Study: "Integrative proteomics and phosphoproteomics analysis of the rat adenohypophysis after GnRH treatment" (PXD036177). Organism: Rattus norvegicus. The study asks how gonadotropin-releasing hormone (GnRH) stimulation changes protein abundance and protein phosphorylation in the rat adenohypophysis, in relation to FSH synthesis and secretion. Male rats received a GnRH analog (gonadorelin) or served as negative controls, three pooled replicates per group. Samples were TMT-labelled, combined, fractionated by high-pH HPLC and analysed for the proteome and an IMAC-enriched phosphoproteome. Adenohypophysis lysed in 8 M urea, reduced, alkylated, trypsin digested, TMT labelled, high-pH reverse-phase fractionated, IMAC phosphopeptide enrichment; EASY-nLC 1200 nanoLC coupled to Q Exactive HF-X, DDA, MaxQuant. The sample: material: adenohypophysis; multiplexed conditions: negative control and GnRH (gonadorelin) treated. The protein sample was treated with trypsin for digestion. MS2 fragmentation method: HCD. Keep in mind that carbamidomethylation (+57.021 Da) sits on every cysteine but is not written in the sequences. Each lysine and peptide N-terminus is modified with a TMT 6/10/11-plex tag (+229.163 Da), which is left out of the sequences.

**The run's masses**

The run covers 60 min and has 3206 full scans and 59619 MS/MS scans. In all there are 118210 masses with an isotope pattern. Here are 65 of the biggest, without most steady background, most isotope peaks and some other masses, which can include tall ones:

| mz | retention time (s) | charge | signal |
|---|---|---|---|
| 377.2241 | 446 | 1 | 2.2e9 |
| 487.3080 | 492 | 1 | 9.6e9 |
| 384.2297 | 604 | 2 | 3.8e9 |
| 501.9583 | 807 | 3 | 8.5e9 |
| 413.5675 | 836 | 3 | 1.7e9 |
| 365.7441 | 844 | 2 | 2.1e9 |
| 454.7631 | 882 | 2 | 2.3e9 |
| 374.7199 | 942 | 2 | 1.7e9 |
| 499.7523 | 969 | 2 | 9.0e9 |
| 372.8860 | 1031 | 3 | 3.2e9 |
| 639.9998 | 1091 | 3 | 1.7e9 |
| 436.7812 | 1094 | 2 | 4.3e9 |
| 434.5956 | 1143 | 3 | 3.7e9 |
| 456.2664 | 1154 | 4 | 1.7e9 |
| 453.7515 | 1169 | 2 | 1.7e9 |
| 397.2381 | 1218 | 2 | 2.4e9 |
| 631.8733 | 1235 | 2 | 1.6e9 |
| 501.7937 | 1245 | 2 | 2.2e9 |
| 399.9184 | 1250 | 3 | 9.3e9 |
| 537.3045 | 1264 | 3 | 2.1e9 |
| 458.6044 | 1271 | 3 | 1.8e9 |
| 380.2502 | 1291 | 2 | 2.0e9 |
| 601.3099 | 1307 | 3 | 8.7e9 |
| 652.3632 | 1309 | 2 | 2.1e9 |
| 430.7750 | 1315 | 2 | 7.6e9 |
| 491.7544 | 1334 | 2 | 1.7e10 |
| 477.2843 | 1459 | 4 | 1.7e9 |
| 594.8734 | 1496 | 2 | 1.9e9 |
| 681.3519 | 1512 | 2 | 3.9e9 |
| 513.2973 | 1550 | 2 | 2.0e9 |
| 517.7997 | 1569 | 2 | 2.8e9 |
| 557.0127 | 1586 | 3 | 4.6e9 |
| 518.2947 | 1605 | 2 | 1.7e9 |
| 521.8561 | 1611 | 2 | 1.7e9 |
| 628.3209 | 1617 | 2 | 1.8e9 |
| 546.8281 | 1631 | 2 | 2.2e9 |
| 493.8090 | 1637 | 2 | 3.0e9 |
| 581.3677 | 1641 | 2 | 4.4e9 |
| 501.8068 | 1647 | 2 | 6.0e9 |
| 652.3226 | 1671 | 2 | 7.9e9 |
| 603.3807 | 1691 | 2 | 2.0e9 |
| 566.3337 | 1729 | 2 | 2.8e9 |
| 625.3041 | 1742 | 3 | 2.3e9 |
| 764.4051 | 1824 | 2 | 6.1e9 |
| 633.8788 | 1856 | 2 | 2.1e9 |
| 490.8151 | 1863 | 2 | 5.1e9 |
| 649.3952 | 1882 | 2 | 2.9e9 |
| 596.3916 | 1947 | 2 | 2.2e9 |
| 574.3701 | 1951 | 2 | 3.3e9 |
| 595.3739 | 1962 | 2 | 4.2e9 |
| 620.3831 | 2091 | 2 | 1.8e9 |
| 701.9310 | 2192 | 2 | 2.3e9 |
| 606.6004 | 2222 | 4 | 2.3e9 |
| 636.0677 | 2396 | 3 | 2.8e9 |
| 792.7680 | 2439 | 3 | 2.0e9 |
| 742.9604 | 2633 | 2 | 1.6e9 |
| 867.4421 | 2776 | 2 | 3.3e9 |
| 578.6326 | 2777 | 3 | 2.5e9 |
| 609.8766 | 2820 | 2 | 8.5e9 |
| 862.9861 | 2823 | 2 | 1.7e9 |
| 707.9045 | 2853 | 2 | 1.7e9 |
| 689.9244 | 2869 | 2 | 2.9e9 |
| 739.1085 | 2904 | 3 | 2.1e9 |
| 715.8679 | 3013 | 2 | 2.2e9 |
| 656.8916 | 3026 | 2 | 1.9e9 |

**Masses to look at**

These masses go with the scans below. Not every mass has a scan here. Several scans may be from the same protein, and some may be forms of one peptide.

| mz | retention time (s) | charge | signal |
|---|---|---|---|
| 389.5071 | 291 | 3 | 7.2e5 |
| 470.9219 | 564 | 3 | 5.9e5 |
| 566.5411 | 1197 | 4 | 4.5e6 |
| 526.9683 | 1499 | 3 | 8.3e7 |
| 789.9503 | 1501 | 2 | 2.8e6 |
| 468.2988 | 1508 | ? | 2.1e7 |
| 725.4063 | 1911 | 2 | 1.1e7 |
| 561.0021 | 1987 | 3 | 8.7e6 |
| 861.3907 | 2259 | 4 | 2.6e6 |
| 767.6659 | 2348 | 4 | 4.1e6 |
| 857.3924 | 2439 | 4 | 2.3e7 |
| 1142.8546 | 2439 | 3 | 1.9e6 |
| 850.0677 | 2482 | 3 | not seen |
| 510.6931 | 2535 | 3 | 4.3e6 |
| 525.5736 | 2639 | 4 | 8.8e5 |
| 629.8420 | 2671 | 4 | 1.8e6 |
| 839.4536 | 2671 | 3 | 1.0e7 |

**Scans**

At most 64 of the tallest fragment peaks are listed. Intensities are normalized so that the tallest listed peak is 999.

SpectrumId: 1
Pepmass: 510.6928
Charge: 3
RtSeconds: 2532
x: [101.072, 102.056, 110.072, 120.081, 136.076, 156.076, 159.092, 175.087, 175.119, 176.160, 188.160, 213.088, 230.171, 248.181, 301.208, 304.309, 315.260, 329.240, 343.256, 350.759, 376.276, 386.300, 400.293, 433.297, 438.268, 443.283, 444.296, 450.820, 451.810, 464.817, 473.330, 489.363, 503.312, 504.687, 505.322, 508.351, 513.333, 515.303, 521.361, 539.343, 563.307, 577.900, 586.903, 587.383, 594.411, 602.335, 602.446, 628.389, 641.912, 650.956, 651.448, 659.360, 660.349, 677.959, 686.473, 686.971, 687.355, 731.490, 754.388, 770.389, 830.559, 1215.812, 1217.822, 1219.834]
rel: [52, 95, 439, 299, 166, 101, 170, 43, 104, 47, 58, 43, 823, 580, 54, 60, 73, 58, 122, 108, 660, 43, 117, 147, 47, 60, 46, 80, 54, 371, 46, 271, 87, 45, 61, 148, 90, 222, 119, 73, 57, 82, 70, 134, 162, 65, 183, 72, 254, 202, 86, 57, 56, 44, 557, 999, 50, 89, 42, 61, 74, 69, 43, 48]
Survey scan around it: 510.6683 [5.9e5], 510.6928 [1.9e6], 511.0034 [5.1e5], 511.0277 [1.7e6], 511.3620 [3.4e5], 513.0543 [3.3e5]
Ion assignments:
ion	m/z
cleaved tag	230.17
y1	376.28
b4^2+	464.82
y2	489.36
y3	602.45
y6^2+	594.41
b1	343.26
b5^2+	521.36
b3^2+	400.29
b2^2+	350.76
imm(E)	102.06
y4	731.49
b6^2+	577.90
y5	830.56
a1	315.26
precursor-H2O^3+	504.69
Call: IKVEILK, probability 99%
Protein: Armadillo repeat containing, X-linked 2 (Armcx2, A0A8I5ZLU9)

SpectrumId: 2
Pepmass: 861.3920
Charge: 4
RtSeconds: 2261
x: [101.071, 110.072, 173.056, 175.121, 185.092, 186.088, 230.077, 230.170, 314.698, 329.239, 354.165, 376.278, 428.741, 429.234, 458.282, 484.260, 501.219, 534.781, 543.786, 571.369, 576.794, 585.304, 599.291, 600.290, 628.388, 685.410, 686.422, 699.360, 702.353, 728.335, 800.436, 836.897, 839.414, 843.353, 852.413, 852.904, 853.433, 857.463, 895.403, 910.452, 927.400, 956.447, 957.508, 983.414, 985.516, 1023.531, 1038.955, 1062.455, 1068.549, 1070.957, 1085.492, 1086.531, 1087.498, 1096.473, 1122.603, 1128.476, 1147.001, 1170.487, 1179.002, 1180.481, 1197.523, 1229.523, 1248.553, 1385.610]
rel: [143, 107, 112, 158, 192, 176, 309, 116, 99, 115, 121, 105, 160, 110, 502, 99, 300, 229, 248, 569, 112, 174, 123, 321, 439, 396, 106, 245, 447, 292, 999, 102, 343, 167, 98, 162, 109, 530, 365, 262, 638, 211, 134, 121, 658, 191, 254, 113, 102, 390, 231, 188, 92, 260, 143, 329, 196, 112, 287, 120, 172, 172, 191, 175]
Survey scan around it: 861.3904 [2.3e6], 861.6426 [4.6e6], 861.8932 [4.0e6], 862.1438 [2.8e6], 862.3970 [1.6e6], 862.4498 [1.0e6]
Ion assignments:
ion	m/z
b6	800.44
b8	985.52
y14^2+	927.40
b3	571.37
b7	857.46
b2	458.28
b4	628.39
b5	685.41
y17^2+	1070.96
y14-CH4SO^2+	895.40
y18^2+	1128.48
int(GGD)	230.08
y5	728.34
y19^2+	1179.00
y18-CH4SO^2+	1096.47
y17-CH4SO^2+	1038.96
y8	1085.49
y7	956.45
y19-CH4SO^2+	1147.00
int(PS)	185.09
y9	1248.55
int(GQ)	186.09
y10	1385.61
y20^2+	1229.52
y20-CH4SO^2+	1197.52
y1	175.12
imm(Q)	101.07
y4	599.29
y15-NH3^2+	983.41
cleaved tag	230.17
b1	329.24
y17-NH3^2+	1062.46
y19-NH3^2+	1170.49
int(GD)	173.06
imm(H)	110.07
b9-H2O	1068.55
Call: VEIGGDGQTTDGTEPSHM(ox)HYELDENYFR, probability 99%
Protein: Galactocerebrosidase (Galc, G3V6H1)

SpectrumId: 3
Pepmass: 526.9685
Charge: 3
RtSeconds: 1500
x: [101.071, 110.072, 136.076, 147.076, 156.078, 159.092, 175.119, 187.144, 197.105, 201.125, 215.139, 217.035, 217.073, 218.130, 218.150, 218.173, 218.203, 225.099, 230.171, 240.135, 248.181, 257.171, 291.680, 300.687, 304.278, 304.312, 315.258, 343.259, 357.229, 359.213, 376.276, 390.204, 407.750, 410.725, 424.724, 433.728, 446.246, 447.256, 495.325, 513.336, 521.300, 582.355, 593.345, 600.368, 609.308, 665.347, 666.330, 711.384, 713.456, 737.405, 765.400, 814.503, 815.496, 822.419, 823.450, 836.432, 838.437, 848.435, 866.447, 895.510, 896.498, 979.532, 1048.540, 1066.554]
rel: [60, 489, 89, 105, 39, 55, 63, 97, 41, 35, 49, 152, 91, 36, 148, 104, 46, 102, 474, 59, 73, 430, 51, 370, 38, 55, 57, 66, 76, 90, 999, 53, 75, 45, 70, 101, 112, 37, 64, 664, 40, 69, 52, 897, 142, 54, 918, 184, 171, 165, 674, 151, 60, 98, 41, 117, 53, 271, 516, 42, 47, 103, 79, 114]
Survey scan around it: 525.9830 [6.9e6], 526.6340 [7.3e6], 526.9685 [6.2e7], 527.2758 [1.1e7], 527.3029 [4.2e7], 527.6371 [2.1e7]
Ion assignments:
ion	m/z
y1	376.28
b4	666.33
y3	600.37
b5	765.40
y2	513.34
b6	866.45
imm(H)	110.07
cleaved tag	230.17
y2^2+	257.17
y3^2+	300.69
b6-H2O	848.44
y4	713.46
a5	737.41
y5	814.50
b3	609.31
b8	1066.55
b2	446.25
b7	979.53
int(SH)	225.10
int(TL-CO)	187.14
b1	359.21
imm(Y)	136.08
y4^2+	357.23
y5^2+	407.75
y3-H2O	582.36
y2-H2O	495.33
y3-H2O^2+	291.68
int(TL)	215.14
int(SH-CO)	197.11
int(VT)	201.13
Call: ESYGVTLSHK, probability 99%
Protein: OCIA domain-containing protein 1 (Ociad1, Q5XIG4)

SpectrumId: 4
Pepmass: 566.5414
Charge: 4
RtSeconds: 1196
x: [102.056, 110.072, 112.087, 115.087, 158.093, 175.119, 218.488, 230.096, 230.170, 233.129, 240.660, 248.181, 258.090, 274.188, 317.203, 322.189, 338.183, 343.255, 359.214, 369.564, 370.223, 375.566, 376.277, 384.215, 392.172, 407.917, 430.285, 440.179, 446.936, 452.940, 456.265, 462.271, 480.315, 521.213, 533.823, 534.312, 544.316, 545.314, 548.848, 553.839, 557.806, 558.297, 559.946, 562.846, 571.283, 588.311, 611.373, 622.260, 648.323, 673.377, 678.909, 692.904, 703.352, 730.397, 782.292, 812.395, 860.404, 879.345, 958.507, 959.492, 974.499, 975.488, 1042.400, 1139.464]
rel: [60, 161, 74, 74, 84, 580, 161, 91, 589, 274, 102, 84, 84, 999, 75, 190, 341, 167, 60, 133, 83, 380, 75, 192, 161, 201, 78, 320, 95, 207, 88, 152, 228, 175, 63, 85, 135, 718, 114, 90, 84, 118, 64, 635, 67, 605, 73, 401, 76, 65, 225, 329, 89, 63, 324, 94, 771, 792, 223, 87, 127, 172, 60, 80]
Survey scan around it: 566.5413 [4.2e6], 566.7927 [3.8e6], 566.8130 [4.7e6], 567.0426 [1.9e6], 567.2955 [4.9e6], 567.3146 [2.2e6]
Ion assignments:
ion	m/z
y7	879.35
b6^2+	562.85
cleaved tag	230.17
y1	175.12
y5	622.26
b6^3+	375.57
b8^2+	692.90
y6	782.29
y7^2+	440.18
b2	480.32
b7^3+	407.92
b5^2+	384.22
y4	521.21
b1	343.26
y3	392.17
imm(H)	110.07
b8^3+	462.27
b2^2+	240.66
int(PC-CO)	230.10
b6-H2O^2+	553.84
int(PC)	258.09
y1-NH3	158.09
y9	1139.46
imm(R-NH3)	112.09
b7^2+	611.37
y8	1042.40
imm(E)	102.06
Call: IHTGEKPYPCTECGR, probability 99%
Protein: DNA-binding protein REPIN1 (Repin1, Q68H95)

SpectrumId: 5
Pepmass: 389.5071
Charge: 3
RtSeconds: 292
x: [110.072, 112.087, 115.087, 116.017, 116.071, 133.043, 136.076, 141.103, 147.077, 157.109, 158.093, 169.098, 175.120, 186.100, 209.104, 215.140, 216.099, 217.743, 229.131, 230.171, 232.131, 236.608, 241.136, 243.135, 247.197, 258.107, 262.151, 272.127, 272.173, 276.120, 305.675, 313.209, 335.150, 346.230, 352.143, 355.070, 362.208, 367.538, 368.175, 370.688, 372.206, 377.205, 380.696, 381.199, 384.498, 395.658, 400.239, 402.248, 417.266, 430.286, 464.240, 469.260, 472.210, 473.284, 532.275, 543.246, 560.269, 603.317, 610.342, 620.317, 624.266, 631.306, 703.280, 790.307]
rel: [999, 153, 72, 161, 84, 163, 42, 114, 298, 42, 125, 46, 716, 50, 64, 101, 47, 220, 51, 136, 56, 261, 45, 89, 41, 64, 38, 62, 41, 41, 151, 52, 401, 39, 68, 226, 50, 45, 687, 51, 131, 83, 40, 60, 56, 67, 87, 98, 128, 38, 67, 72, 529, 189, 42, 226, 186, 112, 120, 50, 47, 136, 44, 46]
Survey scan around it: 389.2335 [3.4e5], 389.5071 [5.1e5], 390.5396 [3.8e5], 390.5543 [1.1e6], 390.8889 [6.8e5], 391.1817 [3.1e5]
Ion assignments:
ion	m/z
imm(H)	110.07
y1	175.12
precursor-CH4SO^3+	368.18
y3	472.21
y2	335.15
y3^2+	236.61
y4	543.25
b3-CH4SO	560.27
imm(C(cam))	133.04
imm(R-NH3)	112.09
b4-CH4SO	631.31
cleaved tag	230.17
y1-NH3	158.09
b2-CH4SO	400.24
b1	377.21
y5^2+	352.14
b2	464.24
y6^2+	395.66
int(AH)	209.10
y4^2+	272.13
b3	624.27
y6	790.31
y5	703.28
y1-H2O	157.11
Call: M(ox)SCAHCR, probability 99%
Protein: Zinc finger MYM-type containing 3 (Zmym3, A0A8I6A895)

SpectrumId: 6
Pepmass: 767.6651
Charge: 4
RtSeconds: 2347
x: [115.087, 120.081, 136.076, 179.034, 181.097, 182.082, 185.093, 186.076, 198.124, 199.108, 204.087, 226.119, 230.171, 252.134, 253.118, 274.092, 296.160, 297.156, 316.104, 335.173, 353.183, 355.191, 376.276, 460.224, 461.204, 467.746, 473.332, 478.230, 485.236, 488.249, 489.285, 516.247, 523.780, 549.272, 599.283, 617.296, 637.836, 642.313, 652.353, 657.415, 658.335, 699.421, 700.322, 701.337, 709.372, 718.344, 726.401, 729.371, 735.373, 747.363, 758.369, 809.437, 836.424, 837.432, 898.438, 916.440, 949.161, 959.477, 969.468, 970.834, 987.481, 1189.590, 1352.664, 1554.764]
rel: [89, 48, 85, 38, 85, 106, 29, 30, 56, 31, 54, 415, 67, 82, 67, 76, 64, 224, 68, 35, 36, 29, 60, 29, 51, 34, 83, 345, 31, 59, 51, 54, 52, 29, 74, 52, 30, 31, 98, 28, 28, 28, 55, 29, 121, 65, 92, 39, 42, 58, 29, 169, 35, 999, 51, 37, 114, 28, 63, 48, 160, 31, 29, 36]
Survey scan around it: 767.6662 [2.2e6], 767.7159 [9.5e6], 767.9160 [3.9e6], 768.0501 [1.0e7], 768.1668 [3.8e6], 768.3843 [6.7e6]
Ion assignments:
ion	m/z
cleaved tag	230.17
y1	376.28
b5^2+	523.78
b7^2+	637.84
b2	460.22
Call: DDNKDIDSEKEAAMEAEIK, probability 60%; else none of these, probability 40%
Protein: Transcription elongation regulator 1 (Tcerg1, A0ABK0LU61), if the peptide is right

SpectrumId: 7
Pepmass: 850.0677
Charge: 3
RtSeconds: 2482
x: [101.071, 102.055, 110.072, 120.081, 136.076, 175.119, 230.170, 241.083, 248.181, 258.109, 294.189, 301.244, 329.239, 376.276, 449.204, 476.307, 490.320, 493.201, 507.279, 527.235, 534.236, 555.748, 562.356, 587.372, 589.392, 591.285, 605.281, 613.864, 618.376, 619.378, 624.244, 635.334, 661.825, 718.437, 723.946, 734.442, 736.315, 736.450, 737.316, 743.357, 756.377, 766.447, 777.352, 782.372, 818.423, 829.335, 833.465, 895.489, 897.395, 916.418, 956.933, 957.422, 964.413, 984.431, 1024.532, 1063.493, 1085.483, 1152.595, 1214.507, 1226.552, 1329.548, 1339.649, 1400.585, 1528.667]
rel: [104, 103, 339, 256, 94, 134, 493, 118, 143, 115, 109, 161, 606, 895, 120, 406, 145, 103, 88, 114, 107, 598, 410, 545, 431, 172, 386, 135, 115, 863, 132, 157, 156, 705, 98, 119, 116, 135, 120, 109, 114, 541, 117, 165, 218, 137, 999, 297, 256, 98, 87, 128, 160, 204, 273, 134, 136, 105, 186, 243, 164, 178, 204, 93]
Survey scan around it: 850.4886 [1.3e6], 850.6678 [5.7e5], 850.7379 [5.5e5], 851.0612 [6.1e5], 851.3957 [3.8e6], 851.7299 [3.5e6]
Ion assignments:
ion	m/z
b7^2+	555.75
cleaved tag	230.17
b8^2+	605.28
imm(H)	110.07
y10	1226.55
y11	1339.65
y8	964.41
b9^2+	661.83
y9	1063.49
y1	175.12
y6	736.32
b6^2+	527.24
b4	756.38
b10^2+	743.36
imm(E)	102.06
b5	916.42
imm(Y)	136.08
Call: YYAECHGVIYVIDSTDEER, probability 99%
Protein: ADP-ribosylation factor-related protein 1 (Arfrp1, Q63055)

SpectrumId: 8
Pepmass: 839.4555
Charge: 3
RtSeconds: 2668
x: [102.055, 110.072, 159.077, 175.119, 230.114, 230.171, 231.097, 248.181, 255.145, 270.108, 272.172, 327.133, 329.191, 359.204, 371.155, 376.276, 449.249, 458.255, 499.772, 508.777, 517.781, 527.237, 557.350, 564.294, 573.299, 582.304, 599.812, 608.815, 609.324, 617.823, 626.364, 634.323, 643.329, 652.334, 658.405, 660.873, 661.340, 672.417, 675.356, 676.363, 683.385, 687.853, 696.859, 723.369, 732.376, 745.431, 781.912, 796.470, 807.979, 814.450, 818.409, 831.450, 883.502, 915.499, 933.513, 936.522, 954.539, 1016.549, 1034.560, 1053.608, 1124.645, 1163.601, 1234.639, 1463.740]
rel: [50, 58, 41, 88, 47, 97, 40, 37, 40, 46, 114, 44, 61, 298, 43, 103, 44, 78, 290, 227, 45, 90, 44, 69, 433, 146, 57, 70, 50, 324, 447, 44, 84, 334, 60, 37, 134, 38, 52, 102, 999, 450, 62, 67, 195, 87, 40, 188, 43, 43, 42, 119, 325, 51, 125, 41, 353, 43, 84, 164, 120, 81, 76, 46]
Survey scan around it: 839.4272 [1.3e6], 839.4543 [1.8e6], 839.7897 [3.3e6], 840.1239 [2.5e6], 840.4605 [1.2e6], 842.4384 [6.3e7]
Ion assignments:
ion	m/z
y7	683.39
y6	626.36
y10	954.54
y9	883.50
y3	359.20
y8	796.47
y11	1053.61
b7	933.51
y12	1124.65
y2	272.17
cleaved tag	230.17
y1	175.12
b5	745.43
b8	1034.56
b9	1163.60
b10	1234.64
b4	658.41
b7-H2O	915.50
imm(E)	102.06
int(ASA)	230.11
b13	1463.74
b3	557.35
b6-H2O	814.45
b8-H2O	1016.55
int(AS)	159.08
y10-H2O	936.52
y2-NH3	255.15
int(ET)	231.10
Call: VVETSSTTEASAAVASLGPAVSPR, probability 99%
Protein: Armadillo repeat containing, X-linked 2 (Armcx2, A0A8I5ZLU9)

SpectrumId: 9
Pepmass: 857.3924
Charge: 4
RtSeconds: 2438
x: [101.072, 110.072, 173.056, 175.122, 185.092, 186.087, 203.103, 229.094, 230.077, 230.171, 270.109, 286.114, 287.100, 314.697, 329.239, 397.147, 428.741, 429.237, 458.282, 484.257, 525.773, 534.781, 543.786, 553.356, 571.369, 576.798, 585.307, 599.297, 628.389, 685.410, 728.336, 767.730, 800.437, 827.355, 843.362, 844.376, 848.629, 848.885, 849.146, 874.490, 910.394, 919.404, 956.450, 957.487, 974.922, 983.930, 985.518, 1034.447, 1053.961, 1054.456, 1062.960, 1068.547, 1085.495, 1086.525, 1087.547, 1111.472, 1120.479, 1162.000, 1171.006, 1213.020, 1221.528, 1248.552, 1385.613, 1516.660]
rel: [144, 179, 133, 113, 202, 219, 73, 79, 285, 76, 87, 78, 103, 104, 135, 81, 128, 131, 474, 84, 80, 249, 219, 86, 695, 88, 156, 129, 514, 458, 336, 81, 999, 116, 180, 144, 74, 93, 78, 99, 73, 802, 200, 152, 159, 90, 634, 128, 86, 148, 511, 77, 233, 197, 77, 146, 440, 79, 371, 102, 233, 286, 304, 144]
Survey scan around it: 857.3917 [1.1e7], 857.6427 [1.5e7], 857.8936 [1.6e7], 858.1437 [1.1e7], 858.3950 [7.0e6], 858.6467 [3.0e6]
Relative to scan 2, this peptide measures about 16.00 Da lighter. Recurring here: that scan's b8, y1, y4, y5, y7, y8, y9 and y10. Shifted by that mass, divided by the ion's charge: that scan's y14^2+ to 919.40, y17^2+ to 1062.96, y18^2+ to 1120.48, y19^2+ to 1171.01, y20^2+ to 1221.53.
Ion assignments:
ion	m/z
b6	800.44
y14^2+	919.40
b3	571.37
b8	985.52
b4	628.39
y17^2+	1062.96
b2	458.28
b5	685.41
y18^2+	1120.48
y19^2+	1171.01
y5	728.34
y10	1385.61
y9	1248.55
int(GGD)	230.08
y8	1085.50
y20^2+	1221.53
int(GQ)	186.09
int(PS)	185.09
y7	956.45
y6	843.36
imm(H)	110.07
y15-H2O^2+	974.92
y17-NH3^2+	1054.46
y18-H2O^2+	1111.47
imm(Q)	101.07
y11	1516.66
b1	329.24
int(GD)	173.06
y4	599.30
y16^2+	1034.45
y12^2+	827.36
y1	175.12
int(GGDG)	287.10
y20-NH3^2+	1213.02
y15^2+	983.93
y17-H2O^2+	1053.96
b3-H2O	553.36
y19-H2O^2+	1162.00
b9-H2O	1068.55
cleaved tag	230.17
int(TT)	203.10
y14-H2O^2+	910.39
Call: VEIGGDGQTTDGTEPSHMHYELDENYFR, probability 99%
Protein: Galactocerebrosidase (Galc, G3V6H1)

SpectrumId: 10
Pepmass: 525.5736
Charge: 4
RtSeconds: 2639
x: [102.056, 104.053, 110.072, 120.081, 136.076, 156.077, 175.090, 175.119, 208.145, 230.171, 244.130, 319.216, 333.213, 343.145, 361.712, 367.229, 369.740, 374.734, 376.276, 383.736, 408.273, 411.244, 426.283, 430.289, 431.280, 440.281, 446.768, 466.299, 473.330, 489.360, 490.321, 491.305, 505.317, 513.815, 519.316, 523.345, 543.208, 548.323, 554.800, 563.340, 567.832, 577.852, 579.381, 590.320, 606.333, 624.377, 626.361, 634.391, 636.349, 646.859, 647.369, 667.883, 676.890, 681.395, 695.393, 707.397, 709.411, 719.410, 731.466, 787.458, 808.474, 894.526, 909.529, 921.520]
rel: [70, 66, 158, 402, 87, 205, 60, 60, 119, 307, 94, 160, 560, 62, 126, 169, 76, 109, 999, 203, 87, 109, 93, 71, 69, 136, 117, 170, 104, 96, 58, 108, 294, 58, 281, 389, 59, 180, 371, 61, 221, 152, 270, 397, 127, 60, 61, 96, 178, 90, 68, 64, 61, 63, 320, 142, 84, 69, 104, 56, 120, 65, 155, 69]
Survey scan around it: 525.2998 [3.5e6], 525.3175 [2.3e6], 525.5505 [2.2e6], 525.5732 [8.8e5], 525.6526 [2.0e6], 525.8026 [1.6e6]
Ion assignments:
ion	m/z
y1	376.28
cleaved tag	230.17
b6^2+	577.85
y3	606.33
y2	491.31
b7^2+	634.39
b3^2+	408.27
a2	430.29
y4	719.41
Call: DLKPQNLLIDDK, probability 99%
Protein: Cyclin-dependent kinase 1 (Cdk1, P39951)

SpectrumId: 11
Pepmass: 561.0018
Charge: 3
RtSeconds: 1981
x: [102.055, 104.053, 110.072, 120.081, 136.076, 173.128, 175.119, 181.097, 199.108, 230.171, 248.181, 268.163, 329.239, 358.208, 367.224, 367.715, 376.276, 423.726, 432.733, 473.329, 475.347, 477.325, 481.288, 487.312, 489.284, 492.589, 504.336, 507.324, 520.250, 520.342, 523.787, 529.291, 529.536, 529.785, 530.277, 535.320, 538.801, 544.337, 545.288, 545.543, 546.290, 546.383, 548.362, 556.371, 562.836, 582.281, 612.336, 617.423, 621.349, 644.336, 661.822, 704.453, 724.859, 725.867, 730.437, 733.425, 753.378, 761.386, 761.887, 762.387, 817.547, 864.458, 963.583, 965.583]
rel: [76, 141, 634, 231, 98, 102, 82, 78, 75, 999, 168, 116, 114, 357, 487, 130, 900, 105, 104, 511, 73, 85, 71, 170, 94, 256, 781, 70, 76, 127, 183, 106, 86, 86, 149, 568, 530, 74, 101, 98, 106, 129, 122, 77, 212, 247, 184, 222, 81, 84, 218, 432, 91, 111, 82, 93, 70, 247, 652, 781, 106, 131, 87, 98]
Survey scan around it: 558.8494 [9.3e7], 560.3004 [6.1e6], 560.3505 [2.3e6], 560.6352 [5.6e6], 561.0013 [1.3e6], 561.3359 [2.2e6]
Ion assignments:
ion	m/z
cleaved tag	230.17
y1	376.28
y2	504.34
imm(H)	110.07
b3	535.32
b1	367.22
y4	704.45
b5-H2O^2+	358.21
y3	617.42
b8-H2O^2+	523.79
y2-NH3	487.31
imm(M)	104.05
b6	864.46
b3^2+	268.16
y5	817.55
b6-H2O^2+	423.73
b6^2+	432.73
b7^2+	489.28
b5	733.43
int(PT-H2O)	181.10
int(PT)	199.11
a3	507.32
Call: HPAPTMLSIQK, probability 99%
Protein: Transcription elongation regulator 1 (Tcerg1, A0ABK0LU61)

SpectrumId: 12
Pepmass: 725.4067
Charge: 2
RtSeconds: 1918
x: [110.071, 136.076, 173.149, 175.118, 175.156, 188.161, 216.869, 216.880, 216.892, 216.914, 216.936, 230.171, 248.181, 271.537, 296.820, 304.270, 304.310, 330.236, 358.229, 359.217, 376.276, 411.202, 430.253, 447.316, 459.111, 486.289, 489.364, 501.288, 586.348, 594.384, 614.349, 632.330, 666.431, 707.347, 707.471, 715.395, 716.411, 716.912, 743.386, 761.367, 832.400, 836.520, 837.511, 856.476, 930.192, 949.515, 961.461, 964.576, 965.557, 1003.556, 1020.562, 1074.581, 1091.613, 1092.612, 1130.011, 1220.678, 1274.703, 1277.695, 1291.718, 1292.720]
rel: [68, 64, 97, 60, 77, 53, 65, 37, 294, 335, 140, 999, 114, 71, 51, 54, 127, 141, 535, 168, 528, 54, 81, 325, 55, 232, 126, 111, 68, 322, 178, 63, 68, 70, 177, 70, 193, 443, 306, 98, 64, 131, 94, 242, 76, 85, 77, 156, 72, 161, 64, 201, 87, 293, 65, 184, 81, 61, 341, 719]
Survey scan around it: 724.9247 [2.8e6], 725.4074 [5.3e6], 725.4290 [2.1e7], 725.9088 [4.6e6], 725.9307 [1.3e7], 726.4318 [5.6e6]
Ion assignments:
ion	m/z
cleaved tag	230.17
y1	376.28
y8-NH3	1074.58
precursor-H2O^2+	716.41
b1	359.22
y2	489.36
b3	501.29
b5	761.37
y8	1091.61
y6	949.52
b2	430.25
b7	961.46
y7	1020.56
b6	832.40
b4	632.33
Call: EAAMEAEIK, probability 99%
Protein: Transcription elongation regulator 1 (Tcerg1, A0ABK0LU61)
Likely also present: QQQELFAK/2 at m/z 725.43, with y2 447.32, b2 486.29, y3 594.38, b3 614.35, y4 707.47, b4 743.39, b5 856.48, y6 964.58

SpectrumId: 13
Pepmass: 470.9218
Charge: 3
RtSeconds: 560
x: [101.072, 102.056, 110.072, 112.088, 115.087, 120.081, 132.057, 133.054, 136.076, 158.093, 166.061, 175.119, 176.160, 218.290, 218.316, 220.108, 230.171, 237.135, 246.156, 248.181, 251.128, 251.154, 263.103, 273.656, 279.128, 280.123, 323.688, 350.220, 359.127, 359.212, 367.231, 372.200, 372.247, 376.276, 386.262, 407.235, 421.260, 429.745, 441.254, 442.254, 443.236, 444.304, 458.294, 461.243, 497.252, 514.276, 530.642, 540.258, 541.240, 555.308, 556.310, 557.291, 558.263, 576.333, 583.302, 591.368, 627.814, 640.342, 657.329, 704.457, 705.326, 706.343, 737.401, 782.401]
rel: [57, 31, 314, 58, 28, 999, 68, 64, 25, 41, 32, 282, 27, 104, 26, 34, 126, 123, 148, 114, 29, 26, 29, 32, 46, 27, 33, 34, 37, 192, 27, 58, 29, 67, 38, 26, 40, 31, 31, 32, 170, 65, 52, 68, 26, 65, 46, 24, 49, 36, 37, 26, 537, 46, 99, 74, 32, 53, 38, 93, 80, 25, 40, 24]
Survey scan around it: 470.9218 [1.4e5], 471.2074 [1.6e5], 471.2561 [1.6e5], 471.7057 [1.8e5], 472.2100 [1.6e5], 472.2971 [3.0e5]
Ion assignments:
ion	m/z
y1	175.12
y2	246.16
cleaved tag	230.17
b8^2+	583.30
imm(R-NH3)	112.09
imm(Q)	101.07
y6	640.34
y1-NH3	158.09
y7	737.40
b3-NH3	657.33
b2^2+	273.66
imm(E)	102.06
Call: RCQPPAPEAR, probability 60%; else none of these, probability 40%
Protein: DNA-binding protein REPIN1 (Repin1, Q68H95), if the peptide is right

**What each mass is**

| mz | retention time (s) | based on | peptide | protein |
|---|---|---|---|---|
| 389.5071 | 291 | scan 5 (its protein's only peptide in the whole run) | M(ox)SCAHCR | Zmym3 (rests on one peptide) |
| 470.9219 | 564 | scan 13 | RCQPPAPEAR (uncertain) | Repin1, if the peptide is right |
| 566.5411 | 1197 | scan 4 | IHTGEKPYPCTECGR | Repin1 |
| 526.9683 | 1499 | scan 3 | ESYGVTLSHK | Ociad1 |
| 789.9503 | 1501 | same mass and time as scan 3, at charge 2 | ESYGVTLSHK | Ociad1 |
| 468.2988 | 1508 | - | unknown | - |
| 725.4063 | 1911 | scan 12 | EAAMEAEIK | Tcerg1 |
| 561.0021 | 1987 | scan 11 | HPAPTMLSIQK | Tcerg1 |
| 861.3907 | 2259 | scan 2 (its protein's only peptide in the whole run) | VEIGGDGQTTDGTEPSHM(ox)HYELDENYFR | Galc (rests on one peptide) |
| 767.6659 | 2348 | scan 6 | DDNKDIDSEKEAAMEAEIK (uncertain) | Tcerg1, if the peptide is right |
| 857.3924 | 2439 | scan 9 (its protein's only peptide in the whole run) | VEIGGDGQTTDGTEPSHMHYELDENYFR | Galc (rests on one peptide) |
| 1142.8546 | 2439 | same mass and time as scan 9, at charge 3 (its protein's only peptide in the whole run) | VEIGGDGQTTDGTEPSHMHYELDENYFR | Galc (rests on one peptide) |
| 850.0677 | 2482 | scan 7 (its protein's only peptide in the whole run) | YYAECHGVIYVIDSTDEER | Arfrp1 (rests on one peptide) |
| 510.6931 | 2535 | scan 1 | IKVEILK | Armcx2 |
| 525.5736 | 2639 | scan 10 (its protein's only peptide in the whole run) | DLKPQNLLIDDK | Cdk1 (rests on one peptide) |
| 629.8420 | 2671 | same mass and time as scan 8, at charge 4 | VVETSSTTEASAAVASLGPAVSPR | Armcx2 |
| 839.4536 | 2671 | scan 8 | VVETSSTTEASAAVASLGPAVSPR | Armcx2 |

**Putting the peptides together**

- Scans 1 and 8: 2 peptides of Armadillo repeat containing, X-linked 2 (Armcx2, A0A8I5ZLU9). These scans cover residues 161-184 and 662-668 of its 770 residues.
- Scans 11 and 12: 2 peptides of Transcription elongation regulator 1 (Tcerg1, A0ABK0LU61). These scans cover residues 600-610 and 652-660 of its 1109 residues. Scan 6 may belong here too.